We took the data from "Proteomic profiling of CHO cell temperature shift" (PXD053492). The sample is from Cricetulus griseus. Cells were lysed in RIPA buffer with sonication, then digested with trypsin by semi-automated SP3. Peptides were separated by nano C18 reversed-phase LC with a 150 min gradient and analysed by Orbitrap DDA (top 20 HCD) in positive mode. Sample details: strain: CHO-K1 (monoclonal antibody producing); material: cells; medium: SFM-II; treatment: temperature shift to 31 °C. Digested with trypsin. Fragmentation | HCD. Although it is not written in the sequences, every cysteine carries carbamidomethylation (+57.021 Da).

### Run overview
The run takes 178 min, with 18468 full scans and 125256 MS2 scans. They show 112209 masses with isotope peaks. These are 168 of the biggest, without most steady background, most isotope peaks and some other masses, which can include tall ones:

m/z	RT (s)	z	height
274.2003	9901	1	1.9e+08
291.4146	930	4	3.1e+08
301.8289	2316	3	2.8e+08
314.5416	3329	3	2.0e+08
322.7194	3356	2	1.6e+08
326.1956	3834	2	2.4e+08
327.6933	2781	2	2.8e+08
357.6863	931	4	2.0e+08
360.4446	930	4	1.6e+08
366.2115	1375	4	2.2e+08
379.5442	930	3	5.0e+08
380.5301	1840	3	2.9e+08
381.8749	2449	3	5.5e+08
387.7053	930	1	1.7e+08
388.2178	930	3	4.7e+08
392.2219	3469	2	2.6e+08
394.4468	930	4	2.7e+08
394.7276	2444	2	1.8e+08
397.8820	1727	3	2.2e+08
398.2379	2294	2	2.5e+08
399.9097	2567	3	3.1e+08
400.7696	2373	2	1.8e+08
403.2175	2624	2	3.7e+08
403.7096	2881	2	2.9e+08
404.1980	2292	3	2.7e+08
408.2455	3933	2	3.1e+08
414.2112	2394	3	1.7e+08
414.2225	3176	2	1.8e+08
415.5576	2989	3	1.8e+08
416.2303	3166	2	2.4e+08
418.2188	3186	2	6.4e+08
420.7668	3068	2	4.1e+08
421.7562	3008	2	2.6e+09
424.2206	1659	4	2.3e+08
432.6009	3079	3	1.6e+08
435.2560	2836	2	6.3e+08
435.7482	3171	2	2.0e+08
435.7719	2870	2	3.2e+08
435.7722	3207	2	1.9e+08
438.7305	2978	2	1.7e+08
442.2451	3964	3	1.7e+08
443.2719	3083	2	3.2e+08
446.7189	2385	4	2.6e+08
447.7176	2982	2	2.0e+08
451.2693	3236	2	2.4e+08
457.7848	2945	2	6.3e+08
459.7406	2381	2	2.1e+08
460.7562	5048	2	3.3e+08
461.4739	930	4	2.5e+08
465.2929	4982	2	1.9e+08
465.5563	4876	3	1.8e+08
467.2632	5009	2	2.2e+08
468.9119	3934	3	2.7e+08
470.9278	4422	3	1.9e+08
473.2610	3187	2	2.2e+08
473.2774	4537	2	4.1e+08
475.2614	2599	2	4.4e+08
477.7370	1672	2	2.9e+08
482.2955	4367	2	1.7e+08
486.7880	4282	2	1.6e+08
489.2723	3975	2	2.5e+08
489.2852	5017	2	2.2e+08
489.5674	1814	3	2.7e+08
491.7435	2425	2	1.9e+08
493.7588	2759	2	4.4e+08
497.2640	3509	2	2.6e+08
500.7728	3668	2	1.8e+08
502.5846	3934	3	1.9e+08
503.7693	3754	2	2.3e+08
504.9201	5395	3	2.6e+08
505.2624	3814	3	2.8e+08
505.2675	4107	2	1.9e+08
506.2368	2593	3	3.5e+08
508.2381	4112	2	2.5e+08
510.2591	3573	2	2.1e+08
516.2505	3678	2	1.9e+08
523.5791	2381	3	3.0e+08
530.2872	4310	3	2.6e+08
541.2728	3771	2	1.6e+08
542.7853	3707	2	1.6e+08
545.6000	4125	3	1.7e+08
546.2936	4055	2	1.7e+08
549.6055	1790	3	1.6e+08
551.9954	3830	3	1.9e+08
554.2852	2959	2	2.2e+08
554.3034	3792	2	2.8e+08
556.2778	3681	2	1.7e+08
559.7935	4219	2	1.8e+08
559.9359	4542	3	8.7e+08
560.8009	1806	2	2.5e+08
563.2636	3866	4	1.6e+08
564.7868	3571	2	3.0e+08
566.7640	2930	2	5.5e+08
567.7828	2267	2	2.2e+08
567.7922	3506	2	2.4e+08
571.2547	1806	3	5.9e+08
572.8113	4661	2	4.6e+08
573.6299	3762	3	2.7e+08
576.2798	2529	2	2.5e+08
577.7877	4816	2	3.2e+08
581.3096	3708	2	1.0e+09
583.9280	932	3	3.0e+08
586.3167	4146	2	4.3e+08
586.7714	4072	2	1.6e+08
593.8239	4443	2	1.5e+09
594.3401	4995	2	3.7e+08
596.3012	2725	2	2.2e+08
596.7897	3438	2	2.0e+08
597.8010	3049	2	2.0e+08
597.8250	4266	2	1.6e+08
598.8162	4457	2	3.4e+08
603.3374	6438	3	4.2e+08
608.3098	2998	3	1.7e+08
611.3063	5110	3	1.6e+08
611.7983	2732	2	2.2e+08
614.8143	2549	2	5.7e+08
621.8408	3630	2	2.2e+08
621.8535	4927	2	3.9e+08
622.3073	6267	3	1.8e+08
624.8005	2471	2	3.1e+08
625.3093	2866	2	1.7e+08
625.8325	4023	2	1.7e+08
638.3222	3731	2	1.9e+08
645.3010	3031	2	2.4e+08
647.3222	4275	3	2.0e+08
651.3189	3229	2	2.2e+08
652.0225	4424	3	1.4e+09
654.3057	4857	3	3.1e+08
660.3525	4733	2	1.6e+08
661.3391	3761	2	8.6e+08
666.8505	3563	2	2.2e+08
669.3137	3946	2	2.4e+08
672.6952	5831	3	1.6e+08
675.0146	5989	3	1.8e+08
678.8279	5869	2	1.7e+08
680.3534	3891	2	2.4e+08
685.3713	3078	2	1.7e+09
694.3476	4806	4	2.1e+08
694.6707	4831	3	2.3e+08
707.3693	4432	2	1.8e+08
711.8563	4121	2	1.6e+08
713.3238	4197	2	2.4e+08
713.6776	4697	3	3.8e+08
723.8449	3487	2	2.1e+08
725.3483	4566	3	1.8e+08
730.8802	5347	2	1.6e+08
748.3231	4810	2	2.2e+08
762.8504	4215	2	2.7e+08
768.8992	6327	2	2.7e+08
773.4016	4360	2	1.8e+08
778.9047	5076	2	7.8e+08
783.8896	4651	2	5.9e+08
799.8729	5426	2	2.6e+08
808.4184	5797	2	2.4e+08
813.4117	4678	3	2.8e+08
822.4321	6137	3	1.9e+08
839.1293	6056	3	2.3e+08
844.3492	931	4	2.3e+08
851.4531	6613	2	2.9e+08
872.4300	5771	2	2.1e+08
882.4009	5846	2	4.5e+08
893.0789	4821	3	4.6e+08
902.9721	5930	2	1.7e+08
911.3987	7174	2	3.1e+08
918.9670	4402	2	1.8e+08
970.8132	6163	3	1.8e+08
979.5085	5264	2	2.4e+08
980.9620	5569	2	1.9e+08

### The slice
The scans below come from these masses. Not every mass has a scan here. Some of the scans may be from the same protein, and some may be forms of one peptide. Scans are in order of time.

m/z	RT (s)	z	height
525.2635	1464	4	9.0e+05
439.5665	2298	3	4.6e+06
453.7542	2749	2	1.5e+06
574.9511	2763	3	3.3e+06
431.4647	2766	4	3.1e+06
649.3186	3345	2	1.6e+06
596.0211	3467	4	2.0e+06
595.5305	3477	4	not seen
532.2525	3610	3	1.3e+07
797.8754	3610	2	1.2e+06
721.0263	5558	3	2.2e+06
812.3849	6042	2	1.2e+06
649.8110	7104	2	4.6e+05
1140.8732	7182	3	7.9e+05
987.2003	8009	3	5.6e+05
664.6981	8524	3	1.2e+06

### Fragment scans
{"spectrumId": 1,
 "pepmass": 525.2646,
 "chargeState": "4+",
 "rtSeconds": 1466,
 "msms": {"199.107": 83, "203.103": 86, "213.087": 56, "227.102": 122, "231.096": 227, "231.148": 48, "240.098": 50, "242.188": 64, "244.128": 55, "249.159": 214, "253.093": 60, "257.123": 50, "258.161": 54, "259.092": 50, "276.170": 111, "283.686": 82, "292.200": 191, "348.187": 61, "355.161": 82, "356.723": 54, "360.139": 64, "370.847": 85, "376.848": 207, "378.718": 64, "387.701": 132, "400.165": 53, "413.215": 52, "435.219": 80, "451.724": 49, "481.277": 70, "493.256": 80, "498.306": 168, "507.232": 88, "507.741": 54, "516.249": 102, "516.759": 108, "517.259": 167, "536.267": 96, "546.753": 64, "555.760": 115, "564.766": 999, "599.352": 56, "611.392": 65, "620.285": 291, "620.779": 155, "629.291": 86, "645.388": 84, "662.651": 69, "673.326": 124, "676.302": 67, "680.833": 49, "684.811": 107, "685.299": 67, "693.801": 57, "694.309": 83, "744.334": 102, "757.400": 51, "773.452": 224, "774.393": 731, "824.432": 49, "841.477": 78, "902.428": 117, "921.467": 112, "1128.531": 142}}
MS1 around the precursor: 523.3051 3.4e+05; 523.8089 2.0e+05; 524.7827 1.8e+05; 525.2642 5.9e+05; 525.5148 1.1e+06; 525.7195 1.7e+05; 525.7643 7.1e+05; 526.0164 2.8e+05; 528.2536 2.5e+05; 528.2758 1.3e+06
Peaks accounted for:
| m/z | ion |
|---|---|
| 348.187 | y3 |
| 435.219 | y4 |
| 536.267 | y5 |
| 673.326 | y6 |
| 902.428 | y8 |
| 451.724 | y8++ |
| 516.249 | y9++ |
| 1128.531 | y10 |
| 564.766 | y10++ |
| 376.848 | y10+++ |
| 629.291 | y11++ |
| 693.801 | y12++ |
| 744.334 | y13++ |
| 242.188 | b2 |
| 498.306 | b4 |
| 611.392 | b5 |
| 356.723 | b6++ |
| 841.477 | b7 |
| 244.128 | y2-NH3 |
| 507.232 | y9-H2O++ |
| 555.760 | y10-H2O++ |
| 620.285 | y11-H2O++ |
| 620.779 | y11-NH3++ |
| 684.811 | y12-H2O++ |
| 685.299 | y12-NH3++ |
| 481.277 | b4-NH3 |
| 199.107 | EP-CO internal |
| 203.103 | TE-CO internal |
| 213.087 | TE-H2O internal |
| 227.102 | EP internal |
| 231.096 | TE internal |
| 257.123 | QQ internal |
| 259.092 | EE internal |
| 355.161 | PEQ internal |
| 360.139 | TEE internal |
Peptide: LKQQITEEPEQTHTSSNK (0.99)

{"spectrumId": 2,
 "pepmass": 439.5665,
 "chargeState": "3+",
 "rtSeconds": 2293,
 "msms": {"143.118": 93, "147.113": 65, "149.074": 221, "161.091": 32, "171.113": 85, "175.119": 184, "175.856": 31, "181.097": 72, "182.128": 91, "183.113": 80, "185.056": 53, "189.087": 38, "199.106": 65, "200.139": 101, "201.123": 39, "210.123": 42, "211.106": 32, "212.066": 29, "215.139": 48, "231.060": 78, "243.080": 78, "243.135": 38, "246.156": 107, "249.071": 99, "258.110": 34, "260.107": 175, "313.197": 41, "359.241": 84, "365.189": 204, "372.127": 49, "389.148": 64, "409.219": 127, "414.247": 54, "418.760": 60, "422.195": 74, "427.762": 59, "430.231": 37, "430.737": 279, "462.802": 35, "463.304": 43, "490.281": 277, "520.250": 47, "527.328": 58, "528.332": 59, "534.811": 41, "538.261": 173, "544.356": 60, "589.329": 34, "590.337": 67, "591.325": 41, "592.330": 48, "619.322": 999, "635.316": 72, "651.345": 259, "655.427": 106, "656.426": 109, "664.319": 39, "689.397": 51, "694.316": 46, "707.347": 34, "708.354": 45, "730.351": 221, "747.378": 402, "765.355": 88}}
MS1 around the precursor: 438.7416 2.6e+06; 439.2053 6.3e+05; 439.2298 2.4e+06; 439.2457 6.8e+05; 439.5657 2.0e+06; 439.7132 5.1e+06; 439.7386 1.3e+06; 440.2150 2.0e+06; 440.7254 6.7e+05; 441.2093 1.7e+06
Peaks accounted for: -
Peptide: unassigned
Part of the spectrum fits: MQEMIAR [z=2] - y1 175.119, y2 246.156, b2 260.107, y3 359.241, b3 389.148, y4 490.281, y5 619.322, y6 747.378

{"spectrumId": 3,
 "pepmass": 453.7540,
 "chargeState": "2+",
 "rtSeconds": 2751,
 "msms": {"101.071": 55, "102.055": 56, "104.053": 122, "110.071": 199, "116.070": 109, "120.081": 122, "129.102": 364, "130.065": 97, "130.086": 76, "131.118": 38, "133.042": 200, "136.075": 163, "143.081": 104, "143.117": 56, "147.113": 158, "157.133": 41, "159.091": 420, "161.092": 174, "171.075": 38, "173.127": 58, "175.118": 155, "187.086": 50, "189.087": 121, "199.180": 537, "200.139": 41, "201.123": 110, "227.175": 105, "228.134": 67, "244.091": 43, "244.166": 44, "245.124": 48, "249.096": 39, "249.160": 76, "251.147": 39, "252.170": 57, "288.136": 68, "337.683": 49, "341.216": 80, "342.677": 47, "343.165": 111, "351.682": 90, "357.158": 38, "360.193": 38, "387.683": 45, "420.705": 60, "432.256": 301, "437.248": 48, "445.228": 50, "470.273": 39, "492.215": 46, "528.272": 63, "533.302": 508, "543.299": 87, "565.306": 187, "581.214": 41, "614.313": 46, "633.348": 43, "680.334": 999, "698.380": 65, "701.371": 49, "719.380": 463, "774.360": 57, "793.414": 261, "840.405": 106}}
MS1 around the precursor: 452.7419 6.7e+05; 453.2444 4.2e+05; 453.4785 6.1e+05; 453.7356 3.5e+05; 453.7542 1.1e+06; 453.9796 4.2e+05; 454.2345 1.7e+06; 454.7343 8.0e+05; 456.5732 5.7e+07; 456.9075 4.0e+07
Peaks accounted for:
| m/z | ion |
|---|---|
| 175.118 | y1 |
| 437.248 | y3 |
| 565.306 | y4 |
| 680.334 | y5 |
| 793.414 | y6 |
| 227.175 | b2 |
| 199.180 | a2 |
| 101.071 | imm(Q) |
| 136.075 | imm(Y) |
Peptide: IIDQVYR (0.75) or something else (0.25)

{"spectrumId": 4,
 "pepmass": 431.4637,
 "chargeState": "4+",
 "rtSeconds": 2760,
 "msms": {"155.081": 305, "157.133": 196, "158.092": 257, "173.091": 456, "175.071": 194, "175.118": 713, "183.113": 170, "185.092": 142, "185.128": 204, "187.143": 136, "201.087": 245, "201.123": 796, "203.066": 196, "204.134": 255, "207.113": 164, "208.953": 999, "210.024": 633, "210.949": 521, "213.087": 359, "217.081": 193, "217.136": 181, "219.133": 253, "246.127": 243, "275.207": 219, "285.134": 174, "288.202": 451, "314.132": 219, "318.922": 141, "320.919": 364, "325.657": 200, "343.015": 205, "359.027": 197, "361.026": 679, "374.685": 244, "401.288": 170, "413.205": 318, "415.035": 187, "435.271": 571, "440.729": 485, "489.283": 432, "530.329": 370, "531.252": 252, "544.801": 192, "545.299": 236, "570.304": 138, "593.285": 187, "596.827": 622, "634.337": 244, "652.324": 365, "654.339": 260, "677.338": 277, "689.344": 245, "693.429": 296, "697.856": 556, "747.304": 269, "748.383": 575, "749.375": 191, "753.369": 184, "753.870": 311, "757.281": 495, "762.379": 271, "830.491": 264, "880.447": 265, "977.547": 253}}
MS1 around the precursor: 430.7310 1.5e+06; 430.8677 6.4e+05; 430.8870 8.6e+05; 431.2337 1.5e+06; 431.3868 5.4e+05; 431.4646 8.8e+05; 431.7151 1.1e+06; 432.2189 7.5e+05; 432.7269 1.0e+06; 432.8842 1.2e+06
Peaks accounted for:
| m/z | ion |
|---|---|
| 275.207 | y2 |
| 693.429 | y6 |
| 830.491 | y7 |
| 977.547 | y8 |
| 489.283 | y8++ |
| 596.827 | y10++ |
| 654.339 | y11++ |
| 697.856 | y12++ |
| 762.379 | y13++ |
| 544.801 | y9-NH3++ |
| 689.344 | y12-NH3++ |
| 753.369 | y13-H2O++ |
| 753.870 | y13-NH3++ |
| 545.299 | y9-NH3++ iso1 |
Peptide: AGAESDSQFHFTGIKK (0.99)

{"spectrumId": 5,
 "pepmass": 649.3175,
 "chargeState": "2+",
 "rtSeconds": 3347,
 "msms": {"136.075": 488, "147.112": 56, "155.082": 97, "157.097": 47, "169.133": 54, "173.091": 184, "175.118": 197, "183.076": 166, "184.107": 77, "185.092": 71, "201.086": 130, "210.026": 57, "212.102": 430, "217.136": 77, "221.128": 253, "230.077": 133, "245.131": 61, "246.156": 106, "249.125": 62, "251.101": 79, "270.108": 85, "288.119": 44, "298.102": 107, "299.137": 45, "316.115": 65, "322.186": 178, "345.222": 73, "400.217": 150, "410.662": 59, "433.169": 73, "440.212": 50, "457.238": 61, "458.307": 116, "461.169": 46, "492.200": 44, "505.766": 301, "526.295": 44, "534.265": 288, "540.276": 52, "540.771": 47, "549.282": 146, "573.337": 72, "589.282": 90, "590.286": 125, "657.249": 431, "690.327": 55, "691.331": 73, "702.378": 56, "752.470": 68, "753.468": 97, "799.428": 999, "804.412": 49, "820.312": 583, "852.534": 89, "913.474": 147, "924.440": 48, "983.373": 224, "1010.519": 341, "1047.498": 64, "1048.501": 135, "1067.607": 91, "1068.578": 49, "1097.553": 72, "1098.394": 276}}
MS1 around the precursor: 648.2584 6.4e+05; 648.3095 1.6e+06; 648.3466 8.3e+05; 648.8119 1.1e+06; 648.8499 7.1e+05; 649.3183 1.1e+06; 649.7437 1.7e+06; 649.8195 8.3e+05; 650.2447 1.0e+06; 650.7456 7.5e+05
Peaks accounted for:
| m/z | ion |
|---|---|
| 175.118 | y1 |
| 458.307 | y4 |
| 573.337 | y5 |
| 702.378 | y6 |
| 799.428 | y7 |
| 400.217 | y7++ |
| 913.474 | y8 |
| 457.238 | y8++ |
| 1010.519 | y9 |
| 505.766 | y9++ |
| 1097.553 | y10 |
| 549.282 | y10++ |
| 201.086 | b2 |
| 288.119 | b3 |
| 540.276 | y10-H2O++ |
| 540.771 | y10-NH3++ |
| 183.076 | b2-H2O |
| 270.108 | b3-H2O |
| 173.091 | a2 |
Peptide: EASPNPEDGIIR (0.99)

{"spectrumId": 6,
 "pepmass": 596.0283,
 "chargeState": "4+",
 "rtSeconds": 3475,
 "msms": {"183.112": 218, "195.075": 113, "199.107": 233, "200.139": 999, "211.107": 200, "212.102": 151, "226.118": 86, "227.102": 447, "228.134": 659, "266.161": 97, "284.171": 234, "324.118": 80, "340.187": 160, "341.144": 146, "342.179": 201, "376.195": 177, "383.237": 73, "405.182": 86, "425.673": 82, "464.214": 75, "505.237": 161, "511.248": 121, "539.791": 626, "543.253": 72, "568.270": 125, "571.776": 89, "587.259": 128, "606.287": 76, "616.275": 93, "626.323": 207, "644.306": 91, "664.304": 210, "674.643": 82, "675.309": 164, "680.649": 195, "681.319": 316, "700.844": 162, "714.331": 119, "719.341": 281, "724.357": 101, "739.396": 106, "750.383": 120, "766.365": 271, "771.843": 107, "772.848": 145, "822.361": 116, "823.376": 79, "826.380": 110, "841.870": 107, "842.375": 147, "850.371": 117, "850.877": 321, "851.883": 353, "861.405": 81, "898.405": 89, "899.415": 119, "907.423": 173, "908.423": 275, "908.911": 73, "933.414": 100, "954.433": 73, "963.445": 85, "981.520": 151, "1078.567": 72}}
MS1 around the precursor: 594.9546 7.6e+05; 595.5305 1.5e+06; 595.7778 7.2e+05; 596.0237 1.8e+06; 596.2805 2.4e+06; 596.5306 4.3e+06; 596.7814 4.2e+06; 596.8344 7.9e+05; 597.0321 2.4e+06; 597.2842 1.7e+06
Peaks accounted for:
| m/z | ion |
|---|---|
| 376.195 | y4 |
| 505.237 | y5 |
| 644.306 | b12++ |
| 700.844 | b13++ |
| 750.383 | b14++ |
| 616.275 | y6-H2O |
Peptide: GEHDLISNGQHVLVCSQ[Deamidated]EGSGR isolated at M+1 (0.35) or GEHDLISNGQHVLVCSQEGSGR isolated at M+2 (0.20) or something else (0.45)
Deamidation and a 13C precursor both add about 1 Da.

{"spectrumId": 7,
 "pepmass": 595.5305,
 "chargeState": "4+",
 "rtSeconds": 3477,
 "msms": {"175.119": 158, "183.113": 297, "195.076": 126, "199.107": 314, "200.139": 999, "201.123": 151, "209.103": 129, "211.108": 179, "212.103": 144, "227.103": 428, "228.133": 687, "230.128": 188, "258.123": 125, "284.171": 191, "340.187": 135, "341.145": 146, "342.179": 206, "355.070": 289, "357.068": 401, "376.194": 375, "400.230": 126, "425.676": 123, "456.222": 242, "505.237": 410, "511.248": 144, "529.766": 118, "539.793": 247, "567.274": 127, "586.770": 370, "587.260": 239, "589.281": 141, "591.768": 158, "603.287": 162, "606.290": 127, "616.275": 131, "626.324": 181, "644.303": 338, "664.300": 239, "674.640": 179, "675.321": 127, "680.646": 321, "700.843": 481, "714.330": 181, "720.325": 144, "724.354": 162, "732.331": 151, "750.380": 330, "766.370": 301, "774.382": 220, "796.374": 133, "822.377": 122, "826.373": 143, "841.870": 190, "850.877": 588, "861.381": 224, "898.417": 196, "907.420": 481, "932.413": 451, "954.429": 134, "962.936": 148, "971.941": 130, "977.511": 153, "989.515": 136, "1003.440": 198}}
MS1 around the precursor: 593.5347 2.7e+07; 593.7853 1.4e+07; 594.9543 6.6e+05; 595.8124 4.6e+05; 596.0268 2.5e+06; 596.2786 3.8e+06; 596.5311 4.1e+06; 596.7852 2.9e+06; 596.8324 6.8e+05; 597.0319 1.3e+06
Peaks accounted for:
| m/z | ion |
|---|---|
| 175.119 | y1 |
| 376.194 | y4 |
| 505.237 | y5 |
| 720.325 | y7 |
| 644.303 | b12++ |
| 700.843 | b13++ |
| 750.380 | b14++ |
| 616.275 | y6-NH3 |
Peptide: GEHDLISNGQHVLVCSQEGSGR (0.90)

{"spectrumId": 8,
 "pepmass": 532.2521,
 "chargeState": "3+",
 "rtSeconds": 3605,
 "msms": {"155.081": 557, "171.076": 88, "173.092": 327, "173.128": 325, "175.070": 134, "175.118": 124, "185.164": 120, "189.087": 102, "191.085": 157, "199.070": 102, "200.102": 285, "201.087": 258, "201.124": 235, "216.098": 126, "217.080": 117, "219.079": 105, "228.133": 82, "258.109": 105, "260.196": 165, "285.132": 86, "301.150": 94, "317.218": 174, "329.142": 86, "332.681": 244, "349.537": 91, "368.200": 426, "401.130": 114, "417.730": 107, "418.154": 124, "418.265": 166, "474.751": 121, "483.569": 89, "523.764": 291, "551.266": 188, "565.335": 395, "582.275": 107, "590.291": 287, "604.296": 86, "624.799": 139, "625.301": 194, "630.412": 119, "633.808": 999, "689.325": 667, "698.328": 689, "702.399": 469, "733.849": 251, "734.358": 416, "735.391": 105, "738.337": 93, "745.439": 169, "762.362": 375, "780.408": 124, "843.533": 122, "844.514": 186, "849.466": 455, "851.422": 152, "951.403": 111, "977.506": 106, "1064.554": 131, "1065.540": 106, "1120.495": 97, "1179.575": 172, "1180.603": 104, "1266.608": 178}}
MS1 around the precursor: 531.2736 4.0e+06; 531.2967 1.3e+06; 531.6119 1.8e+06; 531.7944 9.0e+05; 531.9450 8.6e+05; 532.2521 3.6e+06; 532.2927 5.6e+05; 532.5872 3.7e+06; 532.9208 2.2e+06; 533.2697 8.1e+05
Relative to scan 4, this peptide measures about 128.09 Da lighter. Moved by the same mass, divided by the ion's charge: scan 4's y6 to 565.335 (y5 here), y7 to 702.399 (y6 here), y8 to 849.466 (y7 here), y11++ to 590.291 (y10++ here), y12++ to 633.808 (y11++ here).
Peaks accounted for:
| m/z | ion |
|---|---|
| 260.196 | y2 |
| 317.218 | y3 |
| 418.265 | y4 |
| 565.335 | y5 |
| 702.399 | y6 |
| 849.466 | y7 |
| 977.506 | y8 |
| 1064.554 | y9 |
| 1179.575 | y10 |
| 590.291 | y10++ |
| 1266.608 | y11 |
| 633.808 | y11++ |
| 698.328 | y12++ |
| 733.849 | y13++ |
| 762.362 | y14++ |
| 200.102 | b3 |
| 329.142 | b4 |
| 201.124 | y4-NH3++ |
| 624.799 | y11-H2O++ |
| 625.301 | y11-NH3++ |
| 689.325 | y12-H2O++ |
| 301.150 | a4 |
| 173.092 | AE-CO internal |
| 189.087 | ES-CO internal |
| 199.070 | ES-H2O internal |
| 201.087 | AE internal |
| 216.098 | SQ internal |
| 217.080 | ES internal |
| 258.109 | GAE internal |
| 285.132 | FH internal |
| 418.154 | SDSQ internal |
Peptide: AGAESDSQFHFTGIK (0.99)

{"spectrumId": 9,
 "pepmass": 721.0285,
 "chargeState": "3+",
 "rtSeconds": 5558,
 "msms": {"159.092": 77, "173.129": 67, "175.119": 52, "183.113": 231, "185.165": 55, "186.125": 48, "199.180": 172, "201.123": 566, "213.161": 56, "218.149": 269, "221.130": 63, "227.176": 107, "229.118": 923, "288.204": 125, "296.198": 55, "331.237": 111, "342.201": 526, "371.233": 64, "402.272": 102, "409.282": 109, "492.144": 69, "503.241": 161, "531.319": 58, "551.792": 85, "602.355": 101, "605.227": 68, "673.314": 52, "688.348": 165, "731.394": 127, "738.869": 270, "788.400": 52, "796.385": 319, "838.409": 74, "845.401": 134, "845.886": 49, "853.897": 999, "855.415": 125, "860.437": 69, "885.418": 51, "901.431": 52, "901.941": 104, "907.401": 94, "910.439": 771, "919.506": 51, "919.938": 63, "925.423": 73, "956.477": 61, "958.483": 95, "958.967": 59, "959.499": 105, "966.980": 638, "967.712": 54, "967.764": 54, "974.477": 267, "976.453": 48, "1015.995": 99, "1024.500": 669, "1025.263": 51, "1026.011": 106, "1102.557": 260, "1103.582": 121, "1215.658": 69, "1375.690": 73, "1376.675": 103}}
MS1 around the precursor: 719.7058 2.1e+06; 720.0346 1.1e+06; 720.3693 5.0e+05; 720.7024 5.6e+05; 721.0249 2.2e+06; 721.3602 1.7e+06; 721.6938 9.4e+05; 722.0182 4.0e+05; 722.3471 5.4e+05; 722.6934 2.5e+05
Peaks accounted for:
| m/z | ion |
|---|---|
| 218.149 | y2 |
| 331.237 | y3 |
| 402.272 | y4 |
| 531.319 | y5 |
| 602.355 | y6 |
| 731.394 | y7 |
| 860.437 | y8 |
| 974.477 | y9 |
| 551.792 | y10++ |
| 1215.658 | y11 |
| 1375.690 | y12 |
| 688.348 | y12++ |
| 738.869 | y13++ |
| 796.385 | y14++ |
| 853.897 | y15++ |
| 910.439 | y16++ |
| 966.980 | y17++ |
| 1024.500 | y18++ |
| 229.118 | b2 |
| 342.201 | b3 |
| 956.477 | y9-H2O |
| 901.431 | y16-H2O++ |
| 1015.995 | y18-NH3++ |
| 907.401 | b16-NH3++ |
| 201.123 | a2 |
| 199.180 | LL-CO internal |
| 227.176 | LL internal |
Peptide: IDLLDDTCIKNEEAEALAK (0.99)

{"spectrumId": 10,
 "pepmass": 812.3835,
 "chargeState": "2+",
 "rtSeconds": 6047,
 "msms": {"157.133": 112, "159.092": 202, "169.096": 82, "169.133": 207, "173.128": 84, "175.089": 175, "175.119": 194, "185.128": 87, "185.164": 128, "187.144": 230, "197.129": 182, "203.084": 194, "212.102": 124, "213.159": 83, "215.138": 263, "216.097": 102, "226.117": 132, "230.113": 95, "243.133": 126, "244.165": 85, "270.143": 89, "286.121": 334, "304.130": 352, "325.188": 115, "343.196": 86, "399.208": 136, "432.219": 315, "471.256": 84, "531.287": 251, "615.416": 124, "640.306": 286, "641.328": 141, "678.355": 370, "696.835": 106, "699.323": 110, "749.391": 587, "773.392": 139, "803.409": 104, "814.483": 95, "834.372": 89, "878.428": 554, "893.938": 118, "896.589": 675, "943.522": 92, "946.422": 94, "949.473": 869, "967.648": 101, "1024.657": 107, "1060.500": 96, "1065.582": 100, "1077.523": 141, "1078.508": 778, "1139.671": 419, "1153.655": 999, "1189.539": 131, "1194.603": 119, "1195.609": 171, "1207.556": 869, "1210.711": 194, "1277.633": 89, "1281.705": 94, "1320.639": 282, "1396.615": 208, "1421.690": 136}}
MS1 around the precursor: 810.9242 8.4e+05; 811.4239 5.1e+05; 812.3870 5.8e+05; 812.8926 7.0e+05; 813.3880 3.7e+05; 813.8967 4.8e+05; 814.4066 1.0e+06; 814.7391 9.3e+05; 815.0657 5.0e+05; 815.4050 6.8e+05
Peaks accounted for:
| m/z | ion |
|---|---|
| 175.119 | y1 |
| 432.219 | y4 |
| 531.287 | y5 |
| 678.355 | y6 |
| 749.391 | y7 |
| 878.428 | y8 |
| 949.473 | y9 |
| 1078.508 | y10 |
| 1207.556 | y11 |
| 1421.690 | y13 |
| 203.084 | b2 |
| 304.130 | b3 |
| 946.422 | b9 |
| 1060.500 | y10-H2O |
| 1189.539 | y11-H2O |
| 286.121 | b3-H2O |
| 399.208 | b4-H2O |
| 175.089 | a2 |
| 187.144 | TL-CO internal |
| 197.129 | TL-H2O internal |
| 215.138 | TL internal |
| 243.133 | LE internal |
Peptide: AMTLEEAEAFVGAER (0.99)

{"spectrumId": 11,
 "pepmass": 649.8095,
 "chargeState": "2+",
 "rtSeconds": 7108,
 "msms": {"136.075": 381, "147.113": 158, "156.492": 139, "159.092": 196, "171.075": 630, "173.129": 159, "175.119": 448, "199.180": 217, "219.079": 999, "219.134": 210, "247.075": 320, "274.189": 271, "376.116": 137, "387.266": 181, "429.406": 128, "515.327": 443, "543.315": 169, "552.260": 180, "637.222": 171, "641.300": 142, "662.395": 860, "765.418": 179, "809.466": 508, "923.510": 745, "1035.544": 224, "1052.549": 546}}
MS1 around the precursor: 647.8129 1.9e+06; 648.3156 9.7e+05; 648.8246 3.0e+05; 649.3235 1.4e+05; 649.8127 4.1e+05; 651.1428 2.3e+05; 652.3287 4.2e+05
Peaks accounted for:
| m/z | ion |
|---|---|
| 175.119 | y1 |
| 274.189 | y2 |
| 387.266 | y3 |
| 515.327 | y4 |
| 662.395 | y5 |
| 809.466 | y6 |
| 923.510 | y7 |
| 1052.549 | y8 |
| 247.075 | b2 |
| 376.116 | b3 |
| 637.222 | b5 |
| 219.079 | a2 |
| 641.300 | parent-NH3++ |
Peptide: DMENFFQLVR (0.99)

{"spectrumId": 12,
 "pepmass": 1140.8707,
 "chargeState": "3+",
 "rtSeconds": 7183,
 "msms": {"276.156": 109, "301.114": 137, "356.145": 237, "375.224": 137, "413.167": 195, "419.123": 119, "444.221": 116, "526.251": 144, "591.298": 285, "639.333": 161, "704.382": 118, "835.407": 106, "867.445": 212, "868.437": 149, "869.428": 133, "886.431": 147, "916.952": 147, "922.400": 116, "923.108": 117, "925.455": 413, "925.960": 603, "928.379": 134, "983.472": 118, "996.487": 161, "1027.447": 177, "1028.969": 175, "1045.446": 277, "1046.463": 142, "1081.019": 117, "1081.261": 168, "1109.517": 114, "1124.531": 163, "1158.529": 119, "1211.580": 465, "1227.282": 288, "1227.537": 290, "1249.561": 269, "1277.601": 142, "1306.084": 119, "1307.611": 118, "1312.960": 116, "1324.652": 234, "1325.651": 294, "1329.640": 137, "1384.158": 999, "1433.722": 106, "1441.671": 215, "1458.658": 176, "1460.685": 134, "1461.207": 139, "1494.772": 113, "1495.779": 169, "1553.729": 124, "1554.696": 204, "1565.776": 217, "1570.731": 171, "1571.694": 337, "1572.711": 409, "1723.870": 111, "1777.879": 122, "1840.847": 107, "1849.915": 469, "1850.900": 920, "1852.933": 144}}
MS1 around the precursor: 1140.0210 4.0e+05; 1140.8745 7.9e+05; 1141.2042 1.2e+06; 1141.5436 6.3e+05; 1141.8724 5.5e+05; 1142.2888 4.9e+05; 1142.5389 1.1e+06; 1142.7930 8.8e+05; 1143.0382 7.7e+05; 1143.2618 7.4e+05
Peaks accounted for:
| m/z | ion |
|---|---|
| 276.156 | y2 |
| 375.224 | y3 |
| 591.298 | y5 |
| 704.382 | y6 |
| 867.445 | y7 |
| 996.487 | y8 |
| 1211.580 | y10 |
| 1324.652 | y11 |
| 1494.772 | y13 |
| 1849.915 | y16 |
| 925.455 | y16++ |
| 1045.446 | b12 |
| 1158.529 | b13 |
| 916.952 | y16-NH3++ |
| 1554.696 | b17-NH3 |
| 301.114 | GEN internal |
| 356.145 | PEE internal |
| 413.167 | PEEG internal |
| 526.251 | PEEGL internal |
| 639.333 | PEEGLL internal |
| 925.960 | y16++ iso1 |
| 1325.651 | y11 iso1 |
| 1495.779 | y13 iso1 |
Peptide: ETGGAEGTGDAVLGENIPEEGLLSQEYISEVEK (0.90)

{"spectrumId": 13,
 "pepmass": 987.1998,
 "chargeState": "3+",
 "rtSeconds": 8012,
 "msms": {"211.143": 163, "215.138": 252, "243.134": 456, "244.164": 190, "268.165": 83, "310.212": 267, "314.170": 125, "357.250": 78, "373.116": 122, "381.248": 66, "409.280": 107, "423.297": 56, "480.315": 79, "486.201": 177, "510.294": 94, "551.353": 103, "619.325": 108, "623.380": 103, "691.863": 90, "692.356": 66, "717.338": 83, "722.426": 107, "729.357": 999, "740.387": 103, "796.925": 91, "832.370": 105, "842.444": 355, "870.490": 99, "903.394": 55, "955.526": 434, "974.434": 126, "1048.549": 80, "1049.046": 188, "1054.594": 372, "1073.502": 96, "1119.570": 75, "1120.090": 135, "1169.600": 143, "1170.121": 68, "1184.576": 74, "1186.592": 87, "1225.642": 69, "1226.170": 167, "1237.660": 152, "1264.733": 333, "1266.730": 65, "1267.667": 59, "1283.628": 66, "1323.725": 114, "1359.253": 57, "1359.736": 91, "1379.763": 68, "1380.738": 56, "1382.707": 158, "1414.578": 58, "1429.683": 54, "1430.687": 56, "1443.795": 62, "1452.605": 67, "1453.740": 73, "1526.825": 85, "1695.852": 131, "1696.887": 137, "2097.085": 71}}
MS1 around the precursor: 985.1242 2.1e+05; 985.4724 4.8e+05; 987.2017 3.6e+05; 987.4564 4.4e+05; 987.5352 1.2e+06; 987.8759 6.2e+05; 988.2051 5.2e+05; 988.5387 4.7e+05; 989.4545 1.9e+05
Peaks accounted for:
| m/z | ion |
|---|---|
| 244.164 | y2 |
| 357.250 | y3 |
| 729.357 | y6 |
| 842.444 | y7 |
| 955.526 | y8 |
| 1054.594 | y9 |
| 1264.733 | y11 |
| 1379.763 | y12 |
| 1526.825 | y13 |
| 1048.549 | y18++ |
| 1119.570 | y20++ |
| 1225.642 | y22++ |
| 1323.725 | y24++ |
| 1359.253 | y25++ |
| 243.134 | b2 |
| 314.170 | b3 |
| 510.294 | b5 |
| 623.380 | b6 |
| 1695.852 | b16 |
| 215.138 | a2 |
| 211.143 | PI internal |
| 268.165 | APV internal |
| 310.212 | PVL internal |
| 373.116 | PCD internal |
| 381.248 | APVL internal |
| 409.280 | PVLV internal |
| 423.297 | PIVL internal |
| 480.315 | PVLVA internal |
| 486.201 | LPCD internal |
| 551.353 | PVLVAA internal |
| 717.338 | PHSTFF internal |
| 1049.046 | y18++ iso1 |
Peptide: LEAPVLVAAPHSTFFDPIVLLPCDLPK (0.99)

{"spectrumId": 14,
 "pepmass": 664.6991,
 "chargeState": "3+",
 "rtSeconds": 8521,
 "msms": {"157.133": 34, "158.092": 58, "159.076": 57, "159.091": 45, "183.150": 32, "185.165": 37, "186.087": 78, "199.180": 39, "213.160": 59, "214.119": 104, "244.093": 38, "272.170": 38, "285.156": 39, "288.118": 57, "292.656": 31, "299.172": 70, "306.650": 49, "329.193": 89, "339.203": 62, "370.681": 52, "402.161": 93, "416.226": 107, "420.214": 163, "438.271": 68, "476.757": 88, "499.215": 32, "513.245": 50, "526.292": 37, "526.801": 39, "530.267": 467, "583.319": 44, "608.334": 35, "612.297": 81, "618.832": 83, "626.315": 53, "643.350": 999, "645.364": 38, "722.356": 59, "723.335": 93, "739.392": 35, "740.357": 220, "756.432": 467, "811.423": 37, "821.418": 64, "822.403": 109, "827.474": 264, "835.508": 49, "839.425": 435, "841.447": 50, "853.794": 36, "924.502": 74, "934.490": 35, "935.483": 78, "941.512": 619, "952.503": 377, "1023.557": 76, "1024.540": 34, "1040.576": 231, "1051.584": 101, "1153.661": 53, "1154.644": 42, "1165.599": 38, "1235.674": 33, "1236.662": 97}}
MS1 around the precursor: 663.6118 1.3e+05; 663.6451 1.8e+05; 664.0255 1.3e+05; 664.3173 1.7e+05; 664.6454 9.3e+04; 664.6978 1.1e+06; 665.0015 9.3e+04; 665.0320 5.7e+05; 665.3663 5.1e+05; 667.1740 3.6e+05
Peaks accounted for:
| m/z | ion |
|---|---|
| 272.170 | y2 |
| 329.193 | y3 |
| 416.226 | y4 |
| 530.267 | y5 |
| 643.350 | y6 |
| 756.432 | y7 |
| 827.474 | y8 |
| 941.512 | y9 |
| 1040.576 | y10 |
| 1153.661 | y11 |
| 159.076 | b2 |
| 288.118 | b3 |
| 402.161 | b4 |
| 499.215 | b5 |
| 612.297 | b6 |
| 740.357 | b7 |
| 839.425 | b8 |
| 952.503 | b9 |
| 1051.584 | b10 |
| 1165.599 | b11 |
| 1236.662 | b12 |
| 158.092 | y1-NH3 |
| 513.245 | y5-NH3 |
| 626.315 | y6-NH3 |
| 924.502 | y9-NH3 |
| 1023.557 | y10-NH3 |
| 722.356 | b7-H2O |
| 723.335 | b7-NH3 |
| 821.418 | b8-H2O |
| 822.403 | b8-NH3 |
| 934.490 | b9-H2O |
| 935.483 | b9-NH3 |
| 185.165 | VL-CO internal |
| 186.087 | NA internal |
| 213.160 | VL internal |
| 214.119 | VN internal |
| 244.093 | EN internal |
| 285.156 | VNA internal |
| 299.172 | NAI internal |
| 339.203 | PLQ internal |
| 438.271 | PLQV internal |
Peptide: TGENPLQVLVNAIINSGPR (0.99)

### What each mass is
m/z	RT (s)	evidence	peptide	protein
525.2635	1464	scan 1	LKQQITEEPEQTHTSSNK	Rab23
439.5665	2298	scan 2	unknown	-
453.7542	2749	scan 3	IIDQVYR (uncertain)	Plxnb2, if the peptide is right
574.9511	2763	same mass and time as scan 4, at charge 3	AGAESDSQFHFTGIKK	Atp5mk
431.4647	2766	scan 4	AGAESDSQFHFTGIKK	Atp5mk
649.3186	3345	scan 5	EASPNPEDGIIR	Plxnb2
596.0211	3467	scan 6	GEHDLISNGQHVLVCSQ[Deamidated]EGSGR isolated at M+1 (only a guess)	Naxd, if the peptide is right
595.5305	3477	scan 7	GEHDLISNGQHVLVCSQEGSGR	Naxd
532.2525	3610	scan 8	AGAESDSQFHFTGIK	Atp5mk
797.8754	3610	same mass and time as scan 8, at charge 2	AGAESDSQFHFTGIK	Atp5mk
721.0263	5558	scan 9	IDLLDDTCIKNEEAEALAK	Rab23
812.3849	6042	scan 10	AMTLEEAEAFVGAER	Plxnb2
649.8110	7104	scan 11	DMENFFQLVR	Naxd
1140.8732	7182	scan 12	ETGGAEGTGDAVLGENIPEEGLLSQEYISEVEK	Akap1
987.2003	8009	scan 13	LEAPVLVAAPHSTFFDPIVLLPCDLPK	Lpcat4
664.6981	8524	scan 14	TGENPLQVLVNAIINSGPR	Rps5

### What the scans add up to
- Scans 1 and 9: 2 peptides of Ras-related protein Rab-23 (Rab23, A0A8C2QEY0). These scans cover residues 123-141 and 173-190 of its 237 residues.
- Scans 4 and 8: 2 peptides of ATP synthase membrane subunit DAPIT, mitochondrial (Atp5mk, A0A3L7HY44). These scans cover residues 2-17 of its 58 residues.
- Scans 5 and 10: 2 peptides of Plexin-B2 (Plxnb2, A0A8C2MRK5). These scans cover residues 650-661 and 1125-1139 of its 1841 residues. Scan 3 may belong here too.
- Scans 7 and 11: 2 peptides of ATP-dependent (S)-NAD(P)H-hydrate dehydratase (Naxd, A0A8C2M7B4). These scans cover residues 70-79 and 268-289 of its 368 residues. Scan 6 may belong here too.